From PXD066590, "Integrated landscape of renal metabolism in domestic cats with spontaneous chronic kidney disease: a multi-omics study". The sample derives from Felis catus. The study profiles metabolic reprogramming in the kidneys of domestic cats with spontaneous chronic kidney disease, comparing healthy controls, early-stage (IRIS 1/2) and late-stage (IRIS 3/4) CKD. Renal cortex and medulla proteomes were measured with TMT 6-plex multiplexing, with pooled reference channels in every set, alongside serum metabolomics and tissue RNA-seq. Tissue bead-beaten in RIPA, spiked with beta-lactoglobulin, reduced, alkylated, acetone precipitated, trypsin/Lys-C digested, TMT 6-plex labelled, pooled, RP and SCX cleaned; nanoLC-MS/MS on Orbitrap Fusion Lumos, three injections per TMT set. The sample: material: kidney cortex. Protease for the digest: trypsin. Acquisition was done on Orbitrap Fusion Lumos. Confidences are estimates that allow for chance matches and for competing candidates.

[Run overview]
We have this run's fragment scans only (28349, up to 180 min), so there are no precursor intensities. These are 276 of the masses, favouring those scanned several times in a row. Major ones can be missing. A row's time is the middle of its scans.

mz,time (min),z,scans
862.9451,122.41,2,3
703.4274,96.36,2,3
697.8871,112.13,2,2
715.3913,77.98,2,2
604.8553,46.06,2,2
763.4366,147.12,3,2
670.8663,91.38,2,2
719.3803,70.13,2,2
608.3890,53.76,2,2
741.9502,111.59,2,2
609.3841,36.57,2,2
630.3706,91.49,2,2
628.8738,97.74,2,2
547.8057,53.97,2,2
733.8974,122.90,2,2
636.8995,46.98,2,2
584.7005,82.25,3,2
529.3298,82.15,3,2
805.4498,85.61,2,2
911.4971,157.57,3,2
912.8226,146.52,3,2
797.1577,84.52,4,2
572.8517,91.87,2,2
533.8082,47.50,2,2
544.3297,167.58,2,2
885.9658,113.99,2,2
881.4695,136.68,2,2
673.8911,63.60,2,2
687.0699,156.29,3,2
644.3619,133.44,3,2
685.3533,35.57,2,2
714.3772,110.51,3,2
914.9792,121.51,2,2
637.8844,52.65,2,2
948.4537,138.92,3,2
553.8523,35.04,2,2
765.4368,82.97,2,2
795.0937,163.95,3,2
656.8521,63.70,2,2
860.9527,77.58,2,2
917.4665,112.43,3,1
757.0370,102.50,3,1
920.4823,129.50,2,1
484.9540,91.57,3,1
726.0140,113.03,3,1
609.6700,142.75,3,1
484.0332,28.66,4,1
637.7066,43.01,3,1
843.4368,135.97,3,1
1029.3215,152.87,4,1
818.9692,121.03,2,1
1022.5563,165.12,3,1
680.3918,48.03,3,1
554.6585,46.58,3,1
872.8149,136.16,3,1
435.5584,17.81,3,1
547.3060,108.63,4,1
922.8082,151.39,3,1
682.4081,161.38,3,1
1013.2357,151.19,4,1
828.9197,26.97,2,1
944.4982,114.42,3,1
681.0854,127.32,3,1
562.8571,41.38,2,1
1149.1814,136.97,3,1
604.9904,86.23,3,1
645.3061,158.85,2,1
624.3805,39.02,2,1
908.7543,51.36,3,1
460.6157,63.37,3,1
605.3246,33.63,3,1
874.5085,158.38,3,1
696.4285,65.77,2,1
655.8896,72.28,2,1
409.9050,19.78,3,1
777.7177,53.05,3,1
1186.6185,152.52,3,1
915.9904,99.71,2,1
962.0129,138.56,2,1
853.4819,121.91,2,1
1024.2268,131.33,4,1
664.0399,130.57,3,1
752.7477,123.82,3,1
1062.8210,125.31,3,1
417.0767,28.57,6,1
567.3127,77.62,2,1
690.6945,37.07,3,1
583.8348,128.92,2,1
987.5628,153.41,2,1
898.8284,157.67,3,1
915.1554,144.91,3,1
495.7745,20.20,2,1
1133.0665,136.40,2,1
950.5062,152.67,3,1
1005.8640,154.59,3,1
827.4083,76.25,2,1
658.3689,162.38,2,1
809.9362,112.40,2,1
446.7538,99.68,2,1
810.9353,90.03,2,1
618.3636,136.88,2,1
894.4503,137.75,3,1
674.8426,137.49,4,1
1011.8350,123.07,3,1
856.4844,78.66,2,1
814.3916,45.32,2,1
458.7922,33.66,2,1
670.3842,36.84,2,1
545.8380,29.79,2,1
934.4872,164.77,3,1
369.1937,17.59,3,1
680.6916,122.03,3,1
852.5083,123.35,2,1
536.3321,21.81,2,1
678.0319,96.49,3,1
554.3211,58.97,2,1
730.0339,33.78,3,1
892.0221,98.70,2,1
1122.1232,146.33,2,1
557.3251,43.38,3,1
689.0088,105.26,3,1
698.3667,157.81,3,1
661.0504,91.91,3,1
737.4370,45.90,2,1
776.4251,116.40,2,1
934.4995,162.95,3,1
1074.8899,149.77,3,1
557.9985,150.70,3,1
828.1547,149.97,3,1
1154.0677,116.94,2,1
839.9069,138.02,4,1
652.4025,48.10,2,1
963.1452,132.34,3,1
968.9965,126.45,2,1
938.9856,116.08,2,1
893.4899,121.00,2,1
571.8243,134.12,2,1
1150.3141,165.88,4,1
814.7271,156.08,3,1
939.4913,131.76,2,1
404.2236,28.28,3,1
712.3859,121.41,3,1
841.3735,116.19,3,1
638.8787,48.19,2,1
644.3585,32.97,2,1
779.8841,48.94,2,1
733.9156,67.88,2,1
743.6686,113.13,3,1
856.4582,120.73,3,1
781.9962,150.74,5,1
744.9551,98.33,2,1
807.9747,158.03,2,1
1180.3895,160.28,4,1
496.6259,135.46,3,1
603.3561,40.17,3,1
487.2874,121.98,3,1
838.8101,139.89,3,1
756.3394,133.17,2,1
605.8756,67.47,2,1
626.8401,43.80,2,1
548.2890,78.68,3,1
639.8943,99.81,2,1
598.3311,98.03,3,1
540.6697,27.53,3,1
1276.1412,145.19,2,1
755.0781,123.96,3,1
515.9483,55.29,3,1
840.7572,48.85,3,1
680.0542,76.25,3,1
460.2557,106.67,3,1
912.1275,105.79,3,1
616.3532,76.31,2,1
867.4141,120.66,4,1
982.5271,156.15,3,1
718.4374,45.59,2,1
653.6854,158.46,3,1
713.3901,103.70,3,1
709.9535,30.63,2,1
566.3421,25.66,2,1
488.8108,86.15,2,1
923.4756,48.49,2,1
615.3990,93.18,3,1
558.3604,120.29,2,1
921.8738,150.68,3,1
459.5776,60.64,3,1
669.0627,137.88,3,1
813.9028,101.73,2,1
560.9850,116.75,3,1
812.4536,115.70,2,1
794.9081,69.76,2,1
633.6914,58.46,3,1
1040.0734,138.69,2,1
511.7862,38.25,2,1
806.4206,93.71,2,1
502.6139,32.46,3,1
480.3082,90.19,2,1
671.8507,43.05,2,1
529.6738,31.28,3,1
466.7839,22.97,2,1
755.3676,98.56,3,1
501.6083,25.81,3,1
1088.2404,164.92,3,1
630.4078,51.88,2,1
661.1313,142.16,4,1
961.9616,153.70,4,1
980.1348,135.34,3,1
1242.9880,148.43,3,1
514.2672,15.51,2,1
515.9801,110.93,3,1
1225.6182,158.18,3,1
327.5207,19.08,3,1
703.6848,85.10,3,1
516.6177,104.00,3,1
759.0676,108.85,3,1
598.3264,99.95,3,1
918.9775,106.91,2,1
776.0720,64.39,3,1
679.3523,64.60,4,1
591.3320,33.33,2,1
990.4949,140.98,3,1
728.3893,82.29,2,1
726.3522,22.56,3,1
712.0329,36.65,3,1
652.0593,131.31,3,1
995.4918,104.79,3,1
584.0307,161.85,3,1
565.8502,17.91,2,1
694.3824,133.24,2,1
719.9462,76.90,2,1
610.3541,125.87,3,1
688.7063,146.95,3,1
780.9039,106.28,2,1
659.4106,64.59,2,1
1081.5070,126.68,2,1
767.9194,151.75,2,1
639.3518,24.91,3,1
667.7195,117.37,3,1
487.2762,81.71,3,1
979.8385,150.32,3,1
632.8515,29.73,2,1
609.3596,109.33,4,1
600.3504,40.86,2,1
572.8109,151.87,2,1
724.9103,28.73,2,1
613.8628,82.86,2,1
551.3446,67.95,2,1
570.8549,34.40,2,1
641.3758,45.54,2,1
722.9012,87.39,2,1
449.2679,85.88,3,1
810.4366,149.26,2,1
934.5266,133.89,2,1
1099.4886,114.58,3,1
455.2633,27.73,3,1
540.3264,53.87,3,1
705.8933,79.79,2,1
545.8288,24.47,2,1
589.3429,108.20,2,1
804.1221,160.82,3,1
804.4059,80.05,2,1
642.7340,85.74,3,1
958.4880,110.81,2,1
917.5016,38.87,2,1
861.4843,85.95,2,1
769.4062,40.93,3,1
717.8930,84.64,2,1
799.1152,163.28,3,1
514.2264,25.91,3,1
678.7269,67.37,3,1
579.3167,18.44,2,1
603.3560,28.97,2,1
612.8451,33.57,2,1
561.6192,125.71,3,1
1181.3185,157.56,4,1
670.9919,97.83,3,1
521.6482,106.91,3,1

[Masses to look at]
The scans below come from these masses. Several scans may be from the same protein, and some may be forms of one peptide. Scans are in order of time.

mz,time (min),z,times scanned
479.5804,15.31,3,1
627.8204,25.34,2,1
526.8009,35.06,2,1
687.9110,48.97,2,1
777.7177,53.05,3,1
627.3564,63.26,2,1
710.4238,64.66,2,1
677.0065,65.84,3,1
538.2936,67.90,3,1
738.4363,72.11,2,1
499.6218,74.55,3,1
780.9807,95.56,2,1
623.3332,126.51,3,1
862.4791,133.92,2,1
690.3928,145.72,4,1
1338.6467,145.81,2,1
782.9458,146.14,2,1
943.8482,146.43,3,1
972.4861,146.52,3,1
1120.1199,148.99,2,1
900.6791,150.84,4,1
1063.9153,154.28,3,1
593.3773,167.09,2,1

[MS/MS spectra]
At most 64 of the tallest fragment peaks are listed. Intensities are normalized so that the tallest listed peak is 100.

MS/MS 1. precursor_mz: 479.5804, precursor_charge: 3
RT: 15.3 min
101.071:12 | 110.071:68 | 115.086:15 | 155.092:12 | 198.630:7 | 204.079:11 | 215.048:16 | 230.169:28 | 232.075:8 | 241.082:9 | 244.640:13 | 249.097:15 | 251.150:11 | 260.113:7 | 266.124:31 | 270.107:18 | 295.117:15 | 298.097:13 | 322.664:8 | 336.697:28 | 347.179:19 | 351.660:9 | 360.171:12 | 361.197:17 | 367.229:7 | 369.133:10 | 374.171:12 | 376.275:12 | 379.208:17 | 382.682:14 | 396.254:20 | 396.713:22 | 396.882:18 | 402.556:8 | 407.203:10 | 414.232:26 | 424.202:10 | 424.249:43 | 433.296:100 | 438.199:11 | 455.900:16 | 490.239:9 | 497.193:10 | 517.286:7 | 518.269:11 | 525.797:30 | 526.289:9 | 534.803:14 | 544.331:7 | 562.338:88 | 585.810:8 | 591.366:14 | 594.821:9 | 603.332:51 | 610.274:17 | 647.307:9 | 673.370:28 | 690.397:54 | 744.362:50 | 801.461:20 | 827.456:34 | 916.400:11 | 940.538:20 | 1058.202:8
Rank 1: AC[Carbamidomethyl]HQLHQEGK[TMT6plex] (0.99)
From: NADP-dependent oxidoreductase domain-containing protein (A0ABI7ZPU9)
Labelled peaks:
101.071 imm(Q)
110.071 imm(H)
204.079 a2
230.169 cleaved tag
232.075 b2
249.097 b4 2+
251.150 LH internal
266.124 HQ internal
298.097 C[Carbamidomethyl]H internal
336.697 y4-H2O 2+
369.133 b3
374.171 b6 2+
376.275 y1
379.208 HQL internal
402.556 y8 3+
414.232 y5 2+
433.296 y2
438.199 b7 2+
455.900 y9 3+
497.193 b4
525.797 y7-H2O 2+
526.289 y7-NH3 2+
534.803 y7 2+
544.331 y3-H2O
562.338 y3
594.821 y8-NH3 2+
603.332 y8 2+
610.274 b5
673.370 y4-NH3
690.397 y4
827.456 y5
940.538 y6

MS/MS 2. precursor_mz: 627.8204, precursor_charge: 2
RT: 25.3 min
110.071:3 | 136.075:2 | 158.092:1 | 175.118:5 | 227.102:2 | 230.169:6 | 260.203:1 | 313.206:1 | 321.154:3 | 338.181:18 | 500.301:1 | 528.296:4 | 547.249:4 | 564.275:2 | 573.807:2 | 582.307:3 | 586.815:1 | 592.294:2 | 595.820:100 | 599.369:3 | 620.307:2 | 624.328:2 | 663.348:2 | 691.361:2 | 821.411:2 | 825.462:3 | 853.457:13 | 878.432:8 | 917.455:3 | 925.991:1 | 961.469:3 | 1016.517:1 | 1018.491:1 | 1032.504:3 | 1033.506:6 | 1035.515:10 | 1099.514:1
Rank 1: [TMT6plex]-M[Oxidation]GGTVPEYR (0.99)
From: Glycine N-acyltransferase-like protein (GLYAT, A0ABI7YFY7)
Labelled peaks:
136.075 imm(Y)
158.092 y1-NH3
175.118 y1
230.169 cleaved tag
321.154 y2-NH3
338.181 y2
528.296 b4-CH4SO
547.249 y4-NH3
564.275 y4
592.294 b4
595.820 precursor-CH4SO 2+
663.348 y5
691.361 b5
821.411 y7
853.457 b7-CH4SO
878.432 y8
917.455 b7
1016.517 b8-CH4SO

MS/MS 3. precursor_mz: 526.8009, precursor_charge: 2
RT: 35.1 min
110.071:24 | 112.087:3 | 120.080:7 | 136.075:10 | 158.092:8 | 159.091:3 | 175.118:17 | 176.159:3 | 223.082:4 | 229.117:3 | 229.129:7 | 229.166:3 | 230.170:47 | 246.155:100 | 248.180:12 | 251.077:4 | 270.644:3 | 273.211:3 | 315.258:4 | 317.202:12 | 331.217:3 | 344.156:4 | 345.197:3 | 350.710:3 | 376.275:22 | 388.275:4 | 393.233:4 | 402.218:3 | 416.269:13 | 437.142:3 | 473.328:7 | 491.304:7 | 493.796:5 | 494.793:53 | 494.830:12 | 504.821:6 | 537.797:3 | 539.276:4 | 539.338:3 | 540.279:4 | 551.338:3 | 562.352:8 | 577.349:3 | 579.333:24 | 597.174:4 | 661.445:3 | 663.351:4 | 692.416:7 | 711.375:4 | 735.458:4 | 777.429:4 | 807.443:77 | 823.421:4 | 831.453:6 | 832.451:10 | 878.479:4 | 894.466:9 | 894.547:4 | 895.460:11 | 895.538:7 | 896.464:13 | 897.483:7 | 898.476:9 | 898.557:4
Rank 1: [TMT6plex]-SVYIDAR (0.80)
From: Zinc finger CCCH domain-containing protein 15 (ZC3H15, A0ABI7YJN7), if the peptide is right
Labelled peaks:
112.087 imm(R-NH3)
136.075 imm(Y)
158.092 y1-NH3
175.118 y1
229.117 ID internal
229.129 y2-NH3
230.170 cleaved tag
246.155 y2
317.202 b1
344.156 y3-NH3
388.275 a2
416.269 b2
551.338 a3
579.333 b3
692.416 b4
807.443 b5
878.479 b6

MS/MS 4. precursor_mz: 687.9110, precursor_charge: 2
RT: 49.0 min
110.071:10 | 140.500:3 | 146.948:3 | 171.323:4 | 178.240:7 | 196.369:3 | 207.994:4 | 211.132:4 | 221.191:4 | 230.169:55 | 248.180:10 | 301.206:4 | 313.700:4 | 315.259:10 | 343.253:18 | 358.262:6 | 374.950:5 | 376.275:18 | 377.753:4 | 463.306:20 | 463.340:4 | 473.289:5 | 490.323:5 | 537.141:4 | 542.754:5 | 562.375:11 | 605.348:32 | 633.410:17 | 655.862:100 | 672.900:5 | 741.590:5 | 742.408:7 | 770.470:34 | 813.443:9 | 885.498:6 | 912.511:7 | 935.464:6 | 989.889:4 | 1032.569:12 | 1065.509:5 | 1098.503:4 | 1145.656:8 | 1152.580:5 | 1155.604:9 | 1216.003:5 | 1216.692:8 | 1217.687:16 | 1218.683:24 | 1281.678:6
Rank 1: [TMT6plex]-LFDHAVSK[TMT6plex] (0.99)
From: long-chain-fatty-acid--CoA ligase (ACSL4, A0ABI7XFM0)
Labelled peaks:
110.071 imm(H)
230.169 cleaved tag
315.259 a1
343.253 b1
358.262 y1-H2O
376.275 y1
463.306 y2
490.323 b2
562.375 y3
605.348 b3
633.410 y4
742.408 b4
770.470 y5
813.443 b5
885.498 y6
912.511 b6
1032.569 y7

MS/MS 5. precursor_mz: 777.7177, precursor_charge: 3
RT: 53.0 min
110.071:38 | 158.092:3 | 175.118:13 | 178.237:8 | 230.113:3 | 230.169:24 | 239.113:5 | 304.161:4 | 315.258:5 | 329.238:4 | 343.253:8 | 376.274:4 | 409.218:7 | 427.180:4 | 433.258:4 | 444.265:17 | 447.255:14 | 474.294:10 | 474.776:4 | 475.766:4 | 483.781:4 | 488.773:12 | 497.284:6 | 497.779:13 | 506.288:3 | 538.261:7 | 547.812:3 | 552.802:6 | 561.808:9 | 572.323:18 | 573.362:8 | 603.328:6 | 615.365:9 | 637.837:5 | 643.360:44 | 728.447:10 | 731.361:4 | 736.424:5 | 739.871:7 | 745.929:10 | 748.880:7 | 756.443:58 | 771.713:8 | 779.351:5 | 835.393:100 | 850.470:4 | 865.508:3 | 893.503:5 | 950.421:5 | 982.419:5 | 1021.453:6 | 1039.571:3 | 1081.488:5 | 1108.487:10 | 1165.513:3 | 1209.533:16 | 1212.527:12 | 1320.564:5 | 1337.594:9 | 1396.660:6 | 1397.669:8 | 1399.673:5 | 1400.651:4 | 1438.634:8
Rank 1: [TMT6plex]-VDQALHTQTSADPAEEYAR (0.99)
From: Thimet oligopeptidase (THOP1, A0ABI7YAK7)
Labelled peaks:
110.071 imm(H)
158.092 y1-NH3
175.118 y1
230.113 TQ internal
230.169 cleaved tag
239.113 HT internal
329.238 b1
409.218 y3
427.180 PAEE internal
444.265 b2
447.255 b6 2+
488.773 b7-H2O 2+
497.779 b7 2+
538.261 y4
552.802 b8-H2O 2+
561.808 b8 2+
572.323 b3
603.328 b9-H2O 2+
615.365 a4
643.360 b4
728.447 a5
739.871 b12-H2O 2+
748.880 b12 2+
756.443 b5
771.713 precursor-H2O 3+
779.351 y14-H2O 2+
835.393 y7
865.508 a6
893.503 b6
950.421 y8
1021.453 y9
1108.487 y10
1209.533 y11
1320.564 y12-NH3
1337.594 y12
1438.634 y13

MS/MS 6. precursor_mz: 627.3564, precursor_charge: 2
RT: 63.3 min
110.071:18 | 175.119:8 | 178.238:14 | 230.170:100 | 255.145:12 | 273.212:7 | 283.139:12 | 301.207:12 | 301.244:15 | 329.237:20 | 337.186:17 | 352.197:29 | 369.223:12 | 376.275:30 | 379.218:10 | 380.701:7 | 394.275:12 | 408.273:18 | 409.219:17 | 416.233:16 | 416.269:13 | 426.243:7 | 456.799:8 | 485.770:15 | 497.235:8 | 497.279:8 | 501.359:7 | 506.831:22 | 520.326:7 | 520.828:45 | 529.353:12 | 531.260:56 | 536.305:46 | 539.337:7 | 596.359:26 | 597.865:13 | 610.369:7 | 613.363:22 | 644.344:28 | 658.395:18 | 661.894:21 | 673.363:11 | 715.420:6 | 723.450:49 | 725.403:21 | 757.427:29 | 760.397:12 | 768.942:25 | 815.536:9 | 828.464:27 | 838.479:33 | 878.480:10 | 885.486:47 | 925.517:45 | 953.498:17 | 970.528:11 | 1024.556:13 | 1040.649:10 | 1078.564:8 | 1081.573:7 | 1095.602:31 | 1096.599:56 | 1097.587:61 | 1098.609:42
Rank 1: [TMT6plex]-ADDILAGPPR (0.99)
From: Thrombospondin-like N-terminal domain-containing protein (COL18A1, A0ABI7ZPG2)
Labelled peaks:
175.119 y1
230.170 cleaved tag
255.145 y2-NH3
273.212 a1
301.207 b1
352.197 y3-NH3
369.223 y3
409.219 y4-NH3
416.233 b2
426.243 y4
497.279 y5
531.260 b3
610.369 y6
644.344 b4
723.450 y7
757.427 b5
828.464 b6
838.479 y8
885.486 b7
953.498 y9

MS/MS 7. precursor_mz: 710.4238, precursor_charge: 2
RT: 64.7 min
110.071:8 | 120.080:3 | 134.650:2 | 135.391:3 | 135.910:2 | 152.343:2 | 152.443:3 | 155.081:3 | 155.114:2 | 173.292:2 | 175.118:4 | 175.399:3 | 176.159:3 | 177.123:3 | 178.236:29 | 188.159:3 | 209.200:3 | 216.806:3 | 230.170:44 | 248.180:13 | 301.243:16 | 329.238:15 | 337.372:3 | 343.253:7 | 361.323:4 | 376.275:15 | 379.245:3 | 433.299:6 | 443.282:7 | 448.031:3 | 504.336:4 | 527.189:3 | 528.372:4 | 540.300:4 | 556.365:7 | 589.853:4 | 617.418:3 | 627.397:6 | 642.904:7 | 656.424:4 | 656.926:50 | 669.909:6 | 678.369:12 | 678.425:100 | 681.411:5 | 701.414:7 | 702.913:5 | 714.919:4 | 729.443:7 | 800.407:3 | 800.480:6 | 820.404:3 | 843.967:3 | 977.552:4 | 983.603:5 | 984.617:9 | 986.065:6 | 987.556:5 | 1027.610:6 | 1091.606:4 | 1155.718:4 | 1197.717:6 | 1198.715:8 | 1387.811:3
Rank 1: [TMT6plex]-VNLAM[Oxidation]NVGK[TMT6plex] (0.99)
From: Pyruvate kinase PKM (PKM, P11979)
Labelled peaks:
230.170 cleaved tag
301.243 a1
329.238 b1
376.275 y1
433.299 y2
443.282 b2
528.372 a3
556.365 b3
627.397 b4
678.425 precursor-CH4SO 2+
701.414 precursor-H2O 2+
729.443 y5-CH4SO
800.480 y6-CH4SO
977.552 y7
987.556 b7
1027.610 y8-CH4SO
1091.606 y8

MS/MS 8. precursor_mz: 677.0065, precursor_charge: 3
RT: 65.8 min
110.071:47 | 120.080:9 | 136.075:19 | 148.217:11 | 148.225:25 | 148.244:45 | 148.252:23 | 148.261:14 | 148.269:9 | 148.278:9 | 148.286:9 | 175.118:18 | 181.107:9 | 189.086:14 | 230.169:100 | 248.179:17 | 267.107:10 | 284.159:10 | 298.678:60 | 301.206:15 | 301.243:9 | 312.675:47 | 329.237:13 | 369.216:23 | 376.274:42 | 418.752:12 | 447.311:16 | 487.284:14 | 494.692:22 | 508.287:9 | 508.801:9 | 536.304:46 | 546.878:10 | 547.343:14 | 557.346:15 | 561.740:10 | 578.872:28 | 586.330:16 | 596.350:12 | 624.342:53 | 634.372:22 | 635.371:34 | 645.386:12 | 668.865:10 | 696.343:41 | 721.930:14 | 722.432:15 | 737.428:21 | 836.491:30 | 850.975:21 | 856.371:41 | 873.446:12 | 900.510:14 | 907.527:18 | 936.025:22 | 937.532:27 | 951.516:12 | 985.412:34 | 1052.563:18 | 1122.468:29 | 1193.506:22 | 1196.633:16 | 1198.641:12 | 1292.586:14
Rank 1: [TMT6plex]-AWHLVAHEC[Carbamidomethyl]PNYFR (0.99)
From: NADP-dependent oxidoreductase domain-containing protein (A0ABI7ZPU9)
Labelled peaks:
110.071 imm(H)
120.080 imm(F)
136.075 imm(Y)
175.118 y1
230.169 cleaved tag
301.206 b1
312.675 b3 2+
369.216 b4 2+
418.752 b5 2+
487.284 b2
561.740 y8 2+
596.350 a3
624.342 b3
696.343 y5
737.428 b4
836.491 b5
856.371 y6
907.527 b6
985.412 y7
1122.468 y8
1193.506 y9
1292.586 y10

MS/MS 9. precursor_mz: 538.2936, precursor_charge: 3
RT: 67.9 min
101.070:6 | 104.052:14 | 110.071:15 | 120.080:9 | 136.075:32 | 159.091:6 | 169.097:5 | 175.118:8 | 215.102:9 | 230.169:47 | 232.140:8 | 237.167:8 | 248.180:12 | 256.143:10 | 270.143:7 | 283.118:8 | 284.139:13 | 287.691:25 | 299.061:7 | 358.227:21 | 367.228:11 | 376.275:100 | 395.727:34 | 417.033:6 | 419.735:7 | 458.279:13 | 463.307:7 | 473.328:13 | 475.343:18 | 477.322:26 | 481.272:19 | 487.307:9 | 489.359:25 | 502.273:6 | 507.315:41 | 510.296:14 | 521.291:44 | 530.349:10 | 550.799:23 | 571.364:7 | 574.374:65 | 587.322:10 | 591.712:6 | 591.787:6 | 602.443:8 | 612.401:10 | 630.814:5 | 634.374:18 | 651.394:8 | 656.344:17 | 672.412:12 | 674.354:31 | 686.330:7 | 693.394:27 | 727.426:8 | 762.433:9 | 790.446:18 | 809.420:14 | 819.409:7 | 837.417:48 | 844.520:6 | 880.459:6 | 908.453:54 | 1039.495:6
Rank 1: [TMT6plex]-VEESYAMPTK[TMT6plex] (0.99)
From: Mitochondrial ribosomal protein L48 (A0ABI8A5X3)
Labelled peaks:
104.052 imm(M)
136.075 imm(Y)
230.169 cleaved tag
287.691 y3 2+
376.275 y1
458.279 b2
477.322 y2
574.374 y3
587.322 b3
656.344 b4-H2O
674.354 b4
809.420 a5
819.409 b5-H2O
837.417 b5
880.459 a6
908.453 b6
1039.495 b7

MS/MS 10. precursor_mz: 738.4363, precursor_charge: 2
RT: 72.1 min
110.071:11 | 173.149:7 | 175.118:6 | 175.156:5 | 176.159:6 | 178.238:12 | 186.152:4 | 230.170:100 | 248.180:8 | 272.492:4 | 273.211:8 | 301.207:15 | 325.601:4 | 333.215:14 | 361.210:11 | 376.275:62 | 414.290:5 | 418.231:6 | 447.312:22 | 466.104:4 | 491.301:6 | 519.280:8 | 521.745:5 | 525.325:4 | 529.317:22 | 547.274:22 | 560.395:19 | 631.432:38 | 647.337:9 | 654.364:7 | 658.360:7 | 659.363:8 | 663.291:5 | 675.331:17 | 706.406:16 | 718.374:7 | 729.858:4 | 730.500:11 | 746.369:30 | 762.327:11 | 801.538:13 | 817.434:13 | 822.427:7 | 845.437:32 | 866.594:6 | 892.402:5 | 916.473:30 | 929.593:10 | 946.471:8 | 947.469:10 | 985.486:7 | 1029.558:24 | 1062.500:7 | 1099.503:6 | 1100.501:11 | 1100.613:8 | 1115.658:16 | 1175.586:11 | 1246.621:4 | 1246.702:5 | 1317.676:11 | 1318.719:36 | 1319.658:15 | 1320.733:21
Rank 1: [TMT6plex]-VC[Carbamidomethyl]LGEQLAK[TMT6plex] (0.60)
From: Cytochrome P450 family 2 subfamily J member 2 (CYP2J2, M3WEK4), if the peptide is right
Labelled peaks:
230.170 cleaved tag
376.275 y1
447.312 y2
560.395 y3
916.473 b6
1029.558 b7
Apparently also in the isolation window: [TMT6plex]-ALDEYYDK[TMT6plex] [z=2] - b2 414.290, y2 491.301, b3 529.317, y3 654.364, b4 658.360, y5 946.471

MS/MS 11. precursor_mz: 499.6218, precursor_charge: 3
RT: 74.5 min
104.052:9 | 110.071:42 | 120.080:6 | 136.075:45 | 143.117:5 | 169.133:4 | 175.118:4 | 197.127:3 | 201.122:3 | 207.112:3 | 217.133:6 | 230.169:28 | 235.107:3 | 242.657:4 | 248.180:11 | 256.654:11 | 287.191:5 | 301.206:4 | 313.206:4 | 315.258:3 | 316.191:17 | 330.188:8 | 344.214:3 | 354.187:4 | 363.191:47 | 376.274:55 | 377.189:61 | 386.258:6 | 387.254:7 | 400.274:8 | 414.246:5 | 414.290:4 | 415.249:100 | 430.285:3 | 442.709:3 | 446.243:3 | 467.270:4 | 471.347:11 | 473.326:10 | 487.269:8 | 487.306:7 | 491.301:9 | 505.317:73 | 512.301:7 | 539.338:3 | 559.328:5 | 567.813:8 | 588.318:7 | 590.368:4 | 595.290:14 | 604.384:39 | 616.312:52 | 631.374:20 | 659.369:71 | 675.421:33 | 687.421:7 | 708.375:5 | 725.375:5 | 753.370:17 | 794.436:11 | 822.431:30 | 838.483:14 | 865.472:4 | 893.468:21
Rank 1: [TMT6plex]-GQPFYAVEK[TMT6plex] (0.99)
From: LIM zinc-binding domain-containing protein (LPP, A0ABI8AAJ6)
Labelled peaks:
120.080 imm(F)
136.075 imm(Y)
207.112 YA-CO internal
230.169 cleaved tag
235.107 YA internal
287.191 b1
376.274 y1
387.254 a2
415.249 b2
487.306 y2-H2O
505.317 y2
512.301 b3
604.384 y3
631.374 a4
659.369 b4
675.421 y4
794.436 a5
822.431 b5
838.483 y5
865.472 a6
893.468 b6
Apparently also in the isolation window: [TMT6plex]-SYDLTPVDK[TMT6plex] [z=3] - y2 491.301, y3 590.368, b3 595.290, y4 687.421, b4 708.375

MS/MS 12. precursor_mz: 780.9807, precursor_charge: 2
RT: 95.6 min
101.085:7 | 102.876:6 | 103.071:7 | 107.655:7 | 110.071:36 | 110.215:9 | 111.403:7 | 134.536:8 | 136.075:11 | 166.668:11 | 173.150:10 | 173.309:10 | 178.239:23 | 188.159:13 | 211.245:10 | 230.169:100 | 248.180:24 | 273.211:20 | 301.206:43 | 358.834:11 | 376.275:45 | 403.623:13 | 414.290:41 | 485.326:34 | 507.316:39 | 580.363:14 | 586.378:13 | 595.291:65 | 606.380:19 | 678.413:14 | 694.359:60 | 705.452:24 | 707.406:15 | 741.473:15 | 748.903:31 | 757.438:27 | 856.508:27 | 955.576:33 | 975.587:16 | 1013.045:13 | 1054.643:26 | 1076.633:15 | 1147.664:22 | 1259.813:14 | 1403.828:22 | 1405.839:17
Rank 1: [TMT6plex]-ALATGNVVVMK[TMT6plex] (0.99)
From: Aldehyde dehydrogenase domain-containing protein (ALDH2, A0ABI8ADG5)
Labelled peaks:
230.169 cleaved tag
273.211 a1
301.206 b1
376.275 y1
414.290 b2
485.326 b3
507.316 y2
586.378 b4
606.380 y3
705.452 y4
757.438 b6
856.508 b7
955.576 b8
975.587 y7
1054.643 b9
1076.633 y8
1147.664 y9

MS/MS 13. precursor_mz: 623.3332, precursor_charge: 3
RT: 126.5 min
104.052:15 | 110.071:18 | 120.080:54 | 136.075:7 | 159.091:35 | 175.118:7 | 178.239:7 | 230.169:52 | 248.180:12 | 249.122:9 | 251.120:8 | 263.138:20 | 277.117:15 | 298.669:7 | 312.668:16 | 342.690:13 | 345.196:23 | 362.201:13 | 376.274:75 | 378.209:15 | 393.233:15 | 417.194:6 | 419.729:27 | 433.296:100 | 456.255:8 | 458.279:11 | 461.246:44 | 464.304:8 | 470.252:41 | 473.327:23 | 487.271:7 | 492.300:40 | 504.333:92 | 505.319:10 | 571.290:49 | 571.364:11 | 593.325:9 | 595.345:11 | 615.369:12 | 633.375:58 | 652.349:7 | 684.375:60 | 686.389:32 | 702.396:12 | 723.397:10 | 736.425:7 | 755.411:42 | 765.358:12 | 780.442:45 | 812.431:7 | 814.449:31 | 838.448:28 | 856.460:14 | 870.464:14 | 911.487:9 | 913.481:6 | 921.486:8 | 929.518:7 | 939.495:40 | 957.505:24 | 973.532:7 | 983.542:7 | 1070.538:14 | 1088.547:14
Rank 1: [TMT6plex]-DPELATTMFEAGK[TMT6plex] (0.99)
From: PDZ domain-containing protein (GIPC2, A0ABI7XIZ9)
Labelled peaks:
104.052 imm(M)
120.080 imm(F)
230.169 cleaved tag
249.122 FE-CO internal
277.117 FE internal
345.196 b1
376.274 y1
433.296 y2
504.333 y3
571.290 b3
615.369 y4-H2O
633.375 y4
684.375 b4
755.411 b5
780.442 y5
838.448 b6-H2O
856.460 b6
911.487 y6
929.518 a7
939.495 b7-H2O
957.505 b7
1070.538 b8-H2O
1088.547 b8

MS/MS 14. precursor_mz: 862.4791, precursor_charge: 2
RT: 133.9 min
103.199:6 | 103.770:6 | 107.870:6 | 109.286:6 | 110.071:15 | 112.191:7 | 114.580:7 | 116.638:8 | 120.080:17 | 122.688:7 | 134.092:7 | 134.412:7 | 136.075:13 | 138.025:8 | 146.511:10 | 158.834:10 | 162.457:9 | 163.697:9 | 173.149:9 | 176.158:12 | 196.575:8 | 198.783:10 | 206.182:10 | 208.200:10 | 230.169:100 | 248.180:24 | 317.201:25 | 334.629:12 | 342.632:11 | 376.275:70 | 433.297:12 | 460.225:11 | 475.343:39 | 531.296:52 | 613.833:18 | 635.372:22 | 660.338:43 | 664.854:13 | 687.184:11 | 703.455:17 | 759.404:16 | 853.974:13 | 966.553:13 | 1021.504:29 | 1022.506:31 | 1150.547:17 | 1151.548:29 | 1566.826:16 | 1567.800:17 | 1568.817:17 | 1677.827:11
Rank 1: [TMT6plex]-SVDEVFDEVVK[TMT6plex] (0.99)
From: UMP-CMP kinase (CMPK1, A0ABI7ZKT1)
Labelled peaks:
120.080 imm(F)
230.169 cleaved tag
317.201 b1
376.275 y1
475.343 y2
531.296 b3
660.338 b4
703.455 y4
759.404 b5
1021.504 b7
1022.506 b7 13C
1150.547 b8

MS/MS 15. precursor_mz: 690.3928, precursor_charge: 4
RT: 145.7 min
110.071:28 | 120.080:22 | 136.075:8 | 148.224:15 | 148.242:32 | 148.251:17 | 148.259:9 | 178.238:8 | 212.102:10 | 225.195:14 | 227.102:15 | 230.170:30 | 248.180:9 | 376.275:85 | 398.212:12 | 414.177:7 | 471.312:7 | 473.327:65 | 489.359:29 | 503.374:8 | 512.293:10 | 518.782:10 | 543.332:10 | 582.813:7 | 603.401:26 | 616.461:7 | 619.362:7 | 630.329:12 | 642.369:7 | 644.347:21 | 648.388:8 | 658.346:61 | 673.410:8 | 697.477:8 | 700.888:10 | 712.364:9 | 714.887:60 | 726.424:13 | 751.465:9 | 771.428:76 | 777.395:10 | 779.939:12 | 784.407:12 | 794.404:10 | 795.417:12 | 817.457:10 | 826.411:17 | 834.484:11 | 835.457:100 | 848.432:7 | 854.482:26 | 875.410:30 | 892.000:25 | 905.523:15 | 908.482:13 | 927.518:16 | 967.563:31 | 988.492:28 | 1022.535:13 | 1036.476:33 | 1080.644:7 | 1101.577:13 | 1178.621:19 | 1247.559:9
Rank 1: [TMT6plex]-VAFTGSTEVGHLIQIAAGSSNLK[TMT6plex] (0.99)
From: Aldehyde dehydrogenase domain-containing protein (ALDH2, A0ABI8ADG5)
Labelled peaks:
110.071 imm(H)
120.080 imm(F)
230.170 cleaved tag
376.275 y1
489.359 y2
603.401 y3
648.388 b4
658.346 b11 2+
673.410 y4-NH3
714.887 b12 2+
771.428 b13 2+
817.457 y6-NH3
834.484 y6
835.457 b14 2+
892.000 b15 2+
905.523 y7
927.518 b16 2+
1022.535 b8
1178.621 b10

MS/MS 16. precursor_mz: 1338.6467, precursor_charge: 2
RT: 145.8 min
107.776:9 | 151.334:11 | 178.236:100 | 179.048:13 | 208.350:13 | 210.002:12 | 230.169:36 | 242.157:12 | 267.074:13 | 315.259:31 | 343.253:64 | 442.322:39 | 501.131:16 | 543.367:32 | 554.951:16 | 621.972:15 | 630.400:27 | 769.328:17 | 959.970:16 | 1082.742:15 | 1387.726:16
Rank 1: unassigned

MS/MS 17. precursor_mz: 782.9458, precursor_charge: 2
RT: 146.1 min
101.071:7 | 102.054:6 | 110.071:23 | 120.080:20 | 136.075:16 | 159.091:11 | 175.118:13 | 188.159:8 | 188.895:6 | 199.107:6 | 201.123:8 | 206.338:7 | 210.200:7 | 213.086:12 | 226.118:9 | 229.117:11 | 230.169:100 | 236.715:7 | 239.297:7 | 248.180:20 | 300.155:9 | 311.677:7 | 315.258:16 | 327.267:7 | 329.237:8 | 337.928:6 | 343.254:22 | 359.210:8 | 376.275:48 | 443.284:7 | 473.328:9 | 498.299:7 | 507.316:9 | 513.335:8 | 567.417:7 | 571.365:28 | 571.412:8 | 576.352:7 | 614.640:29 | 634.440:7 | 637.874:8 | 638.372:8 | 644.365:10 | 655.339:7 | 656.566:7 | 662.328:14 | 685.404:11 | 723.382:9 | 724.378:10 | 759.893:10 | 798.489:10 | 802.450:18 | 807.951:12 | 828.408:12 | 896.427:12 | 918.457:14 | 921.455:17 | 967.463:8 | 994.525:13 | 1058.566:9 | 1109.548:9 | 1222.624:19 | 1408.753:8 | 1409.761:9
Rank 1: [TMT6plex]-ILDNLMEMK[TMT6plex] (0.99)
From: Sec1 family domain containing 1 (SCFD1, A0ABI7YZY4)
Labelled peaks:
102.054 imm(E)
230.169 cleaved tag
315.258 a1
343.254 b1
376.275 y1
507.316 y2
571.365 b3
685.404 b4
798.489 b5
994.525 y6
1058.566 b7
1109.548 y7
1222.624 y8

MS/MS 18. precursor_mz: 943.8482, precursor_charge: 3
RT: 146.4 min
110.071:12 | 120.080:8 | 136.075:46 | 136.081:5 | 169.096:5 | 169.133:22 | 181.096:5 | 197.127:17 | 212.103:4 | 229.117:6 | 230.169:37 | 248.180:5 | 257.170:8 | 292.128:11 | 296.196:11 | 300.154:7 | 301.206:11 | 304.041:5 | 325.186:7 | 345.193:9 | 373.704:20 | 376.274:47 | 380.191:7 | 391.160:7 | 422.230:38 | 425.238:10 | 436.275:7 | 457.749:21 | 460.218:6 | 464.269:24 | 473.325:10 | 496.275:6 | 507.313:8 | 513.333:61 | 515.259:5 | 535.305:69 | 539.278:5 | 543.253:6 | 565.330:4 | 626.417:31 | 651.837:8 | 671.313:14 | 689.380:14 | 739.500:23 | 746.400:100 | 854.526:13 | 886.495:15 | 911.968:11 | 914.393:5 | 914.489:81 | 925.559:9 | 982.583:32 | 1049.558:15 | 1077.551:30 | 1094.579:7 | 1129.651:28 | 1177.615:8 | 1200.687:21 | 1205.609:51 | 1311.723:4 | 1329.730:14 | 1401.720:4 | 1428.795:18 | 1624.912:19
Rank 1: [TMT6plex]-AYAPGGPAYQPVVEAFGADILHK[TMT6plex] (0.99)
From: BHLH domain-containing protein (COASY, A0ABI7X255)
Labelled peaks:
110.071 imm(H)
120.080 imm(F)
136.075 imm(Y)
169.096 AP internal
169.133 PV-CO internal
197.127 PV internal
212.103 PGG internal
229.117 VE internal
230.169 cleaved tag
257.170 y2 2+
292.128 YQ internal
296.196 PVV internal
300.154 VEA internal
301.206 b1
325.186 QPV internal
376.274 y1
380.191 PGGPA internal
391.160 FGAD internal
425.238 PVVE internal
436.275 a2
460.218 PAYQ internal
464.269 b2
496.275 PVVEA internal
507.313 a3
513.333 y2
535.305 b3
543.253 PGGPAY internal
565.330 y8 2+
626.417 y3
689.380 b5
739.500 y4
746.400 b6
854.526 y5
886.495 a8
914.489 b8
925.559 y6
982.583 y7
1049.558 a9
1077.551 b9
1129.651 y8
1177.615 a10
1200.687 y9
1205.609 b10
1311.723 y10-H2O
1329.730 y10
1401.720 b12
1428.795 y11
1624.912 y13

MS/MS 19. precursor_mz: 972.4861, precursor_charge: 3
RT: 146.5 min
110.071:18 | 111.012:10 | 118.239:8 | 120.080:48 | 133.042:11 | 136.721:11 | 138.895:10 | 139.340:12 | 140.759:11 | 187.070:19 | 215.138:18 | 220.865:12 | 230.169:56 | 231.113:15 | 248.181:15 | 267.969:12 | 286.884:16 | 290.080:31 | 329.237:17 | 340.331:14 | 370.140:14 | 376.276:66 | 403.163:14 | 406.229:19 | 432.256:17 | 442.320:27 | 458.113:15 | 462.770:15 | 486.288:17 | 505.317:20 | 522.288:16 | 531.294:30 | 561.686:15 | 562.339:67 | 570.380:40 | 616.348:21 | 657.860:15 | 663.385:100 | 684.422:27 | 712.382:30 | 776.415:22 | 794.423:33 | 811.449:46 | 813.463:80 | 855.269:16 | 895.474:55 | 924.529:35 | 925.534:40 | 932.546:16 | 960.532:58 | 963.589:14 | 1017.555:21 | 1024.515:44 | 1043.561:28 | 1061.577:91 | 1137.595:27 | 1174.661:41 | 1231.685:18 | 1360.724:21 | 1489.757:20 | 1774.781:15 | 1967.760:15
Rank 1: [TMT6plex]-VIQNEFTLGEEC[Carbamidomethyl]ELETMTGEK[TMT6plex] (0.99)
From: Fatty acid-binding protein, liver (FABP1, A0ABI7W3B5)
Labelled peaks:
120.080 imm(F)
133.042 imm(C(cam))
187.070 GE internal
215.138 TL internal
230.169 cleaved tag
290.080 EC[Carbamidomethyl] internal
329.237 b1
376.276 y1
403.163 C[Carbamidomethyl]EL internal
442.320 b2
505.317 y2
562.339 y3
570.380 b3
663.385 y4
684.422 b4
776.415 y5-H2O
794.423 y5
813.463 b5
895.474 y6
960.532 b6
1024.515 y7
1043.561 b7-H2O
1061.577 b7
1137.595 y8
1174.661 b8
1231.685 b9
1360.724 b10
1489.757 b11

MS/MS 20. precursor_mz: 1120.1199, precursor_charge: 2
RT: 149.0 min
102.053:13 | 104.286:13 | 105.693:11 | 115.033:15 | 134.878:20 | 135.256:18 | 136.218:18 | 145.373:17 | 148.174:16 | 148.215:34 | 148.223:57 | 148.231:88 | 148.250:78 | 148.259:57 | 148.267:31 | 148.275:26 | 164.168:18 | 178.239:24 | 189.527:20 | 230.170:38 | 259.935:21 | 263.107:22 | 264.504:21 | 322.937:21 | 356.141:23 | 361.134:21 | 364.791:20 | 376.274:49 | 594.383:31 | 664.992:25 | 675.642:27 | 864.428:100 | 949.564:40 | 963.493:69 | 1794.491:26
Rank 1: unassigned

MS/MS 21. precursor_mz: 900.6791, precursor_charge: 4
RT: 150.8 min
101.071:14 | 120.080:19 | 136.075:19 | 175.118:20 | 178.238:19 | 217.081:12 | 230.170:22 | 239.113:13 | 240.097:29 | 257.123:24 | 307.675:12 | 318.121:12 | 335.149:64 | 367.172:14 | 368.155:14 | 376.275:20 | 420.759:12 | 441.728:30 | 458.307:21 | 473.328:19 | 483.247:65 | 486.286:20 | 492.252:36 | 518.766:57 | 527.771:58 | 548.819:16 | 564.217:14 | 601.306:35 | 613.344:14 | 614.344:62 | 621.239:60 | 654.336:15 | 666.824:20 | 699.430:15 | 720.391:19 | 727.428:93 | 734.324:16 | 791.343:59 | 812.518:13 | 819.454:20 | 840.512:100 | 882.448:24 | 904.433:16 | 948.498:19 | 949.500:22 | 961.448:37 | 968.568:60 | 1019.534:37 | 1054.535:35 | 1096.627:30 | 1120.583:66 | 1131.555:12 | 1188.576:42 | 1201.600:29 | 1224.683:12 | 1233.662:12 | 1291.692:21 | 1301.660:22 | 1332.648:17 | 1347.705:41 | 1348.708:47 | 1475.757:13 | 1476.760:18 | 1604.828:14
Rank 1: [TMT6plex]-GHTELDTAFMYSDGQSESILGGLGLGLGGGDC[Carbamidomethyl]R (0.99)
From: NADP-dependent oxidoreductase domain-containing protein (A0ABI7ZPU9)
Labelled peaks:
101.071 imm(Q)
120.080 imm(F)
136.075 imm(Y)
175.118 y1
217.081 y3-NH3 2+
230.170 cleaved tag
239.113 HT internal
318.121 y2-NH3
335.149 y2
368.155 HTE internal
441.728 b6 2+
483.247 b7-H2O 2+
492.252 b7 2+
518.766 b8-H2O 2+
527.771 b8 2+
564.217 y5
601.306 b9 2+
621.239 y6
654.336 b4
666.824 b10 2+
734.324 y7
791.343 y8
882.448 b6
904.433 y9
961.448 y10
1054.535 b8
1131.555 y12
1188.576 y13
1201.600 b9
1301.660 y14
1332.648 b10

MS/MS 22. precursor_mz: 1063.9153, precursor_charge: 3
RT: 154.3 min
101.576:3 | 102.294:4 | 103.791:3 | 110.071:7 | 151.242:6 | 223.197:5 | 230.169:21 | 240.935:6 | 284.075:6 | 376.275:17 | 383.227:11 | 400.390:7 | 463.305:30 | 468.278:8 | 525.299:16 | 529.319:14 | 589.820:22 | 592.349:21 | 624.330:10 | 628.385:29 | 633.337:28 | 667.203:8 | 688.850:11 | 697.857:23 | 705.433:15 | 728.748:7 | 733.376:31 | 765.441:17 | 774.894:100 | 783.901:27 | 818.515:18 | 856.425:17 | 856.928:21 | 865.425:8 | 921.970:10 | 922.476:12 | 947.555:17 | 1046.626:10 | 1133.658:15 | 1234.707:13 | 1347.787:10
Rank 1: [TMT6plex]-EAVVHGLNESEATYLITSVELLESK[TMT6plex] (0.99)
From: long-chain-fatty-acid--CoA ligase (ACSL4, A0ABI7XFM0)
Labelled peaks:
110.071 imm(H)
230.169 cleaved tag
376.275 y1
383.227 b5 2+
463.305 y2
468.278 b7 2+
525.299 b8 2+
529.319 b3
589.820 b9 2+
592.349 y3
624.330 b10-H2O 2+
628.385 b4
633.337 b10 2+
688.850 b11-H2O 2+
697.857 b11 2+
705.433 y4
733.376 b12 2+
765.441 b5
774.894 b13-H2O 2+
783.901 b13 2+
818.515 y5
856.425 b14-H2O 2+
856.928 b14-H2O 2+ 13C
865.425 b14 2+
921.970 b15 2+
922.476 b15 2+ 13C
947.555 y6
1046.626 y7
1133.658 y8
1234.707 y9
1347.787 y10

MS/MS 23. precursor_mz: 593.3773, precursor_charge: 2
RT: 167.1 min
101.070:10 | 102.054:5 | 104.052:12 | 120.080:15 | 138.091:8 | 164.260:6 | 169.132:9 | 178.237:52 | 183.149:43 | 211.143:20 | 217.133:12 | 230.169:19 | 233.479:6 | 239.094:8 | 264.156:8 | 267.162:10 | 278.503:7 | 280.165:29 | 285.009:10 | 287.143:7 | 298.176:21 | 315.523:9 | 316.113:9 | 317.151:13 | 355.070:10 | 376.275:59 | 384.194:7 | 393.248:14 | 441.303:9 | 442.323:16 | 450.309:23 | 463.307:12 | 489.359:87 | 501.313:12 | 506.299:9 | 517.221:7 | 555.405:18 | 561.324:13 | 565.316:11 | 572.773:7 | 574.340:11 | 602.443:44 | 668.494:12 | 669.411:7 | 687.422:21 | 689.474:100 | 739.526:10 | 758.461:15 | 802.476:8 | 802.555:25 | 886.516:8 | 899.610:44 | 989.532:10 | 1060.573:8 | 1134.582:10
Rank 1: [Acetyl]-MLPLSLLK[TMT6plex] (0.99)
From: U6 snRNA-associated Sm-like protein LSm4 (LSM4, A0ABI7YM44)
Labelled peaks:
104.052 imm(M)
183.149 LP-CO internal
211.143 LP internal
230.169 cleaved tag
280.165 PLS-H2O internal
287.143 b2
298.176 PLS internal
376.275 y1
384.194 b3
441.303 y6-H2O 2+
450.309 y6 2+
489.359 y2
602.443 y3
689.474 y4
802.555 y5
899.610 y6

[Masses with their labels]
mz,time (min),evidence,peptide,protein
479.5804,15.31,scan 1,AC[Carbamidomethyl]HQLHQEGK[TMT6plex],NADP-dependent oxidoreductase domain-containing protein (A0ABI7ZPU9)
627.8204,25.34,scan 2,[TMT6plex]-M[Oxidation]GGTVPEYR,GLYAT
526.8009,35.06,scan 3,[TMT6plex]-SVYIDAR (uncertain),"ZC3H15, if the peptide is right"
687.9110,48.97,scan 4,[TMT6plex]-LFDHAVSK[TMT6plex],ACSL4
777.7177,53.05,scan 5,[TMT6plex]-VDQALHTQTSADPAEEYAR,THOP1
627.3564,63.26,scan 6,[TMT6plex]-ADDILAGPPR,COL18A1
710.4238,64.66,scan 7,[TMT6plex]-VNLAM[Oxidation]NVGK[TMT6plex],PKM
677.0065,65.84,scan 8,[TMT6plex]-AWHLVAHEC[Carbamidomethyl]PNYFR,NADP-dependent oxidoreductase domain-containing protein (A0ABI7ZPU9)
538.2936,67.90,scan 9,[TMT6plex]-VEESYAMPTK[TMT6plex],Mitochondrial ribosomal protein L48 (A0ABI8A5X3)
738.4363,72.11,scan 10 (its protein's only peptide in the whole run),[TMT6plex]-VC[Carbamidomethyl]LGEQLAK[TMT6plex] (uncertain),"CYP2J2, if the peptide is right (rests on one peptide)"
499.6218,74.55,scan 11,[TMT6plex]-GQPFYAVEK[TMT6plex],LPP
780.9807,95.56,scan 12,[TMT6plex]-ALATGNVVVMK[TMT6plex],ALDH2
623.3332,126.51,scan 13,[TMT6plex]-DPELATTMFEAGK[TMT6plex],GIPC2
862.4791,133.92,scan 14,[TMT6plex]-SVDEVFDEVVK[TMT6plex],CMPK1
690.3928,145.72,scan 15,[TMT6plex]-VAFTGSTEVGHLIQIAAGSSNLK[TMT6plex],ALDH2
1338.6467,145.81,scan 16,unknown,-
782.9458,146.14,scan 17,[TMT6plex]-ILDNLMEMK[TMT6plex],SCFD1
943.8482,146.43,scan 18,[TMT6plex]-AYAPGGPAYQPVVEAFGADILHK[TMT6plex],COASY
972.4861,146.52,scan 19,[TMT6plex]-VIQNEFTLGEEC[Carbamidomethyl]ELETMTGEK[TMT6plex],FABP1
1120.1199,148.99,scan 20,unknown,-
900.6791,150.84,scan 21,[TMT6plex]-GHTELDTAFMYSDGQSESILGGLGLGLGGGDC[Carbamidomethyl]R,NADP-dependent oxidoreductase domain-containing protein (A0ABI7ZPU9)
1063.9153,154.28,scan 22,[TMT6plex]-EAVVHGLNESEATYLITSVELLESK[TMT6plex],ACSL4
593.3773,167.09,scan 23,[Acetyl]-MLPLSLLK[TMT6plex],LSM4

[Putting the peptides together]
- Scans 1, 8 and 21: 3 peptides of NADP-dependent oxidoreductase domain-containing protein (A0ABI7ZPU9). These scans cover residues 41-73, 129-138 and 320-333 of its 333 residues.
- Scans 4 and 22: 2 peptides of long-chain-fatty-acid--CoA ligase (ACSL4, A0ABI7XFM0). These scans cover residues 73-80 and 178-202 of its 702 residues.
- Scans 12 and 15: 2 peptides of Aldehyde dehydrogenase domain-containing protein (ALDH2, A0ABI8ADG5). These scans cover residues 199-209 and 258-280 of its 596 residues.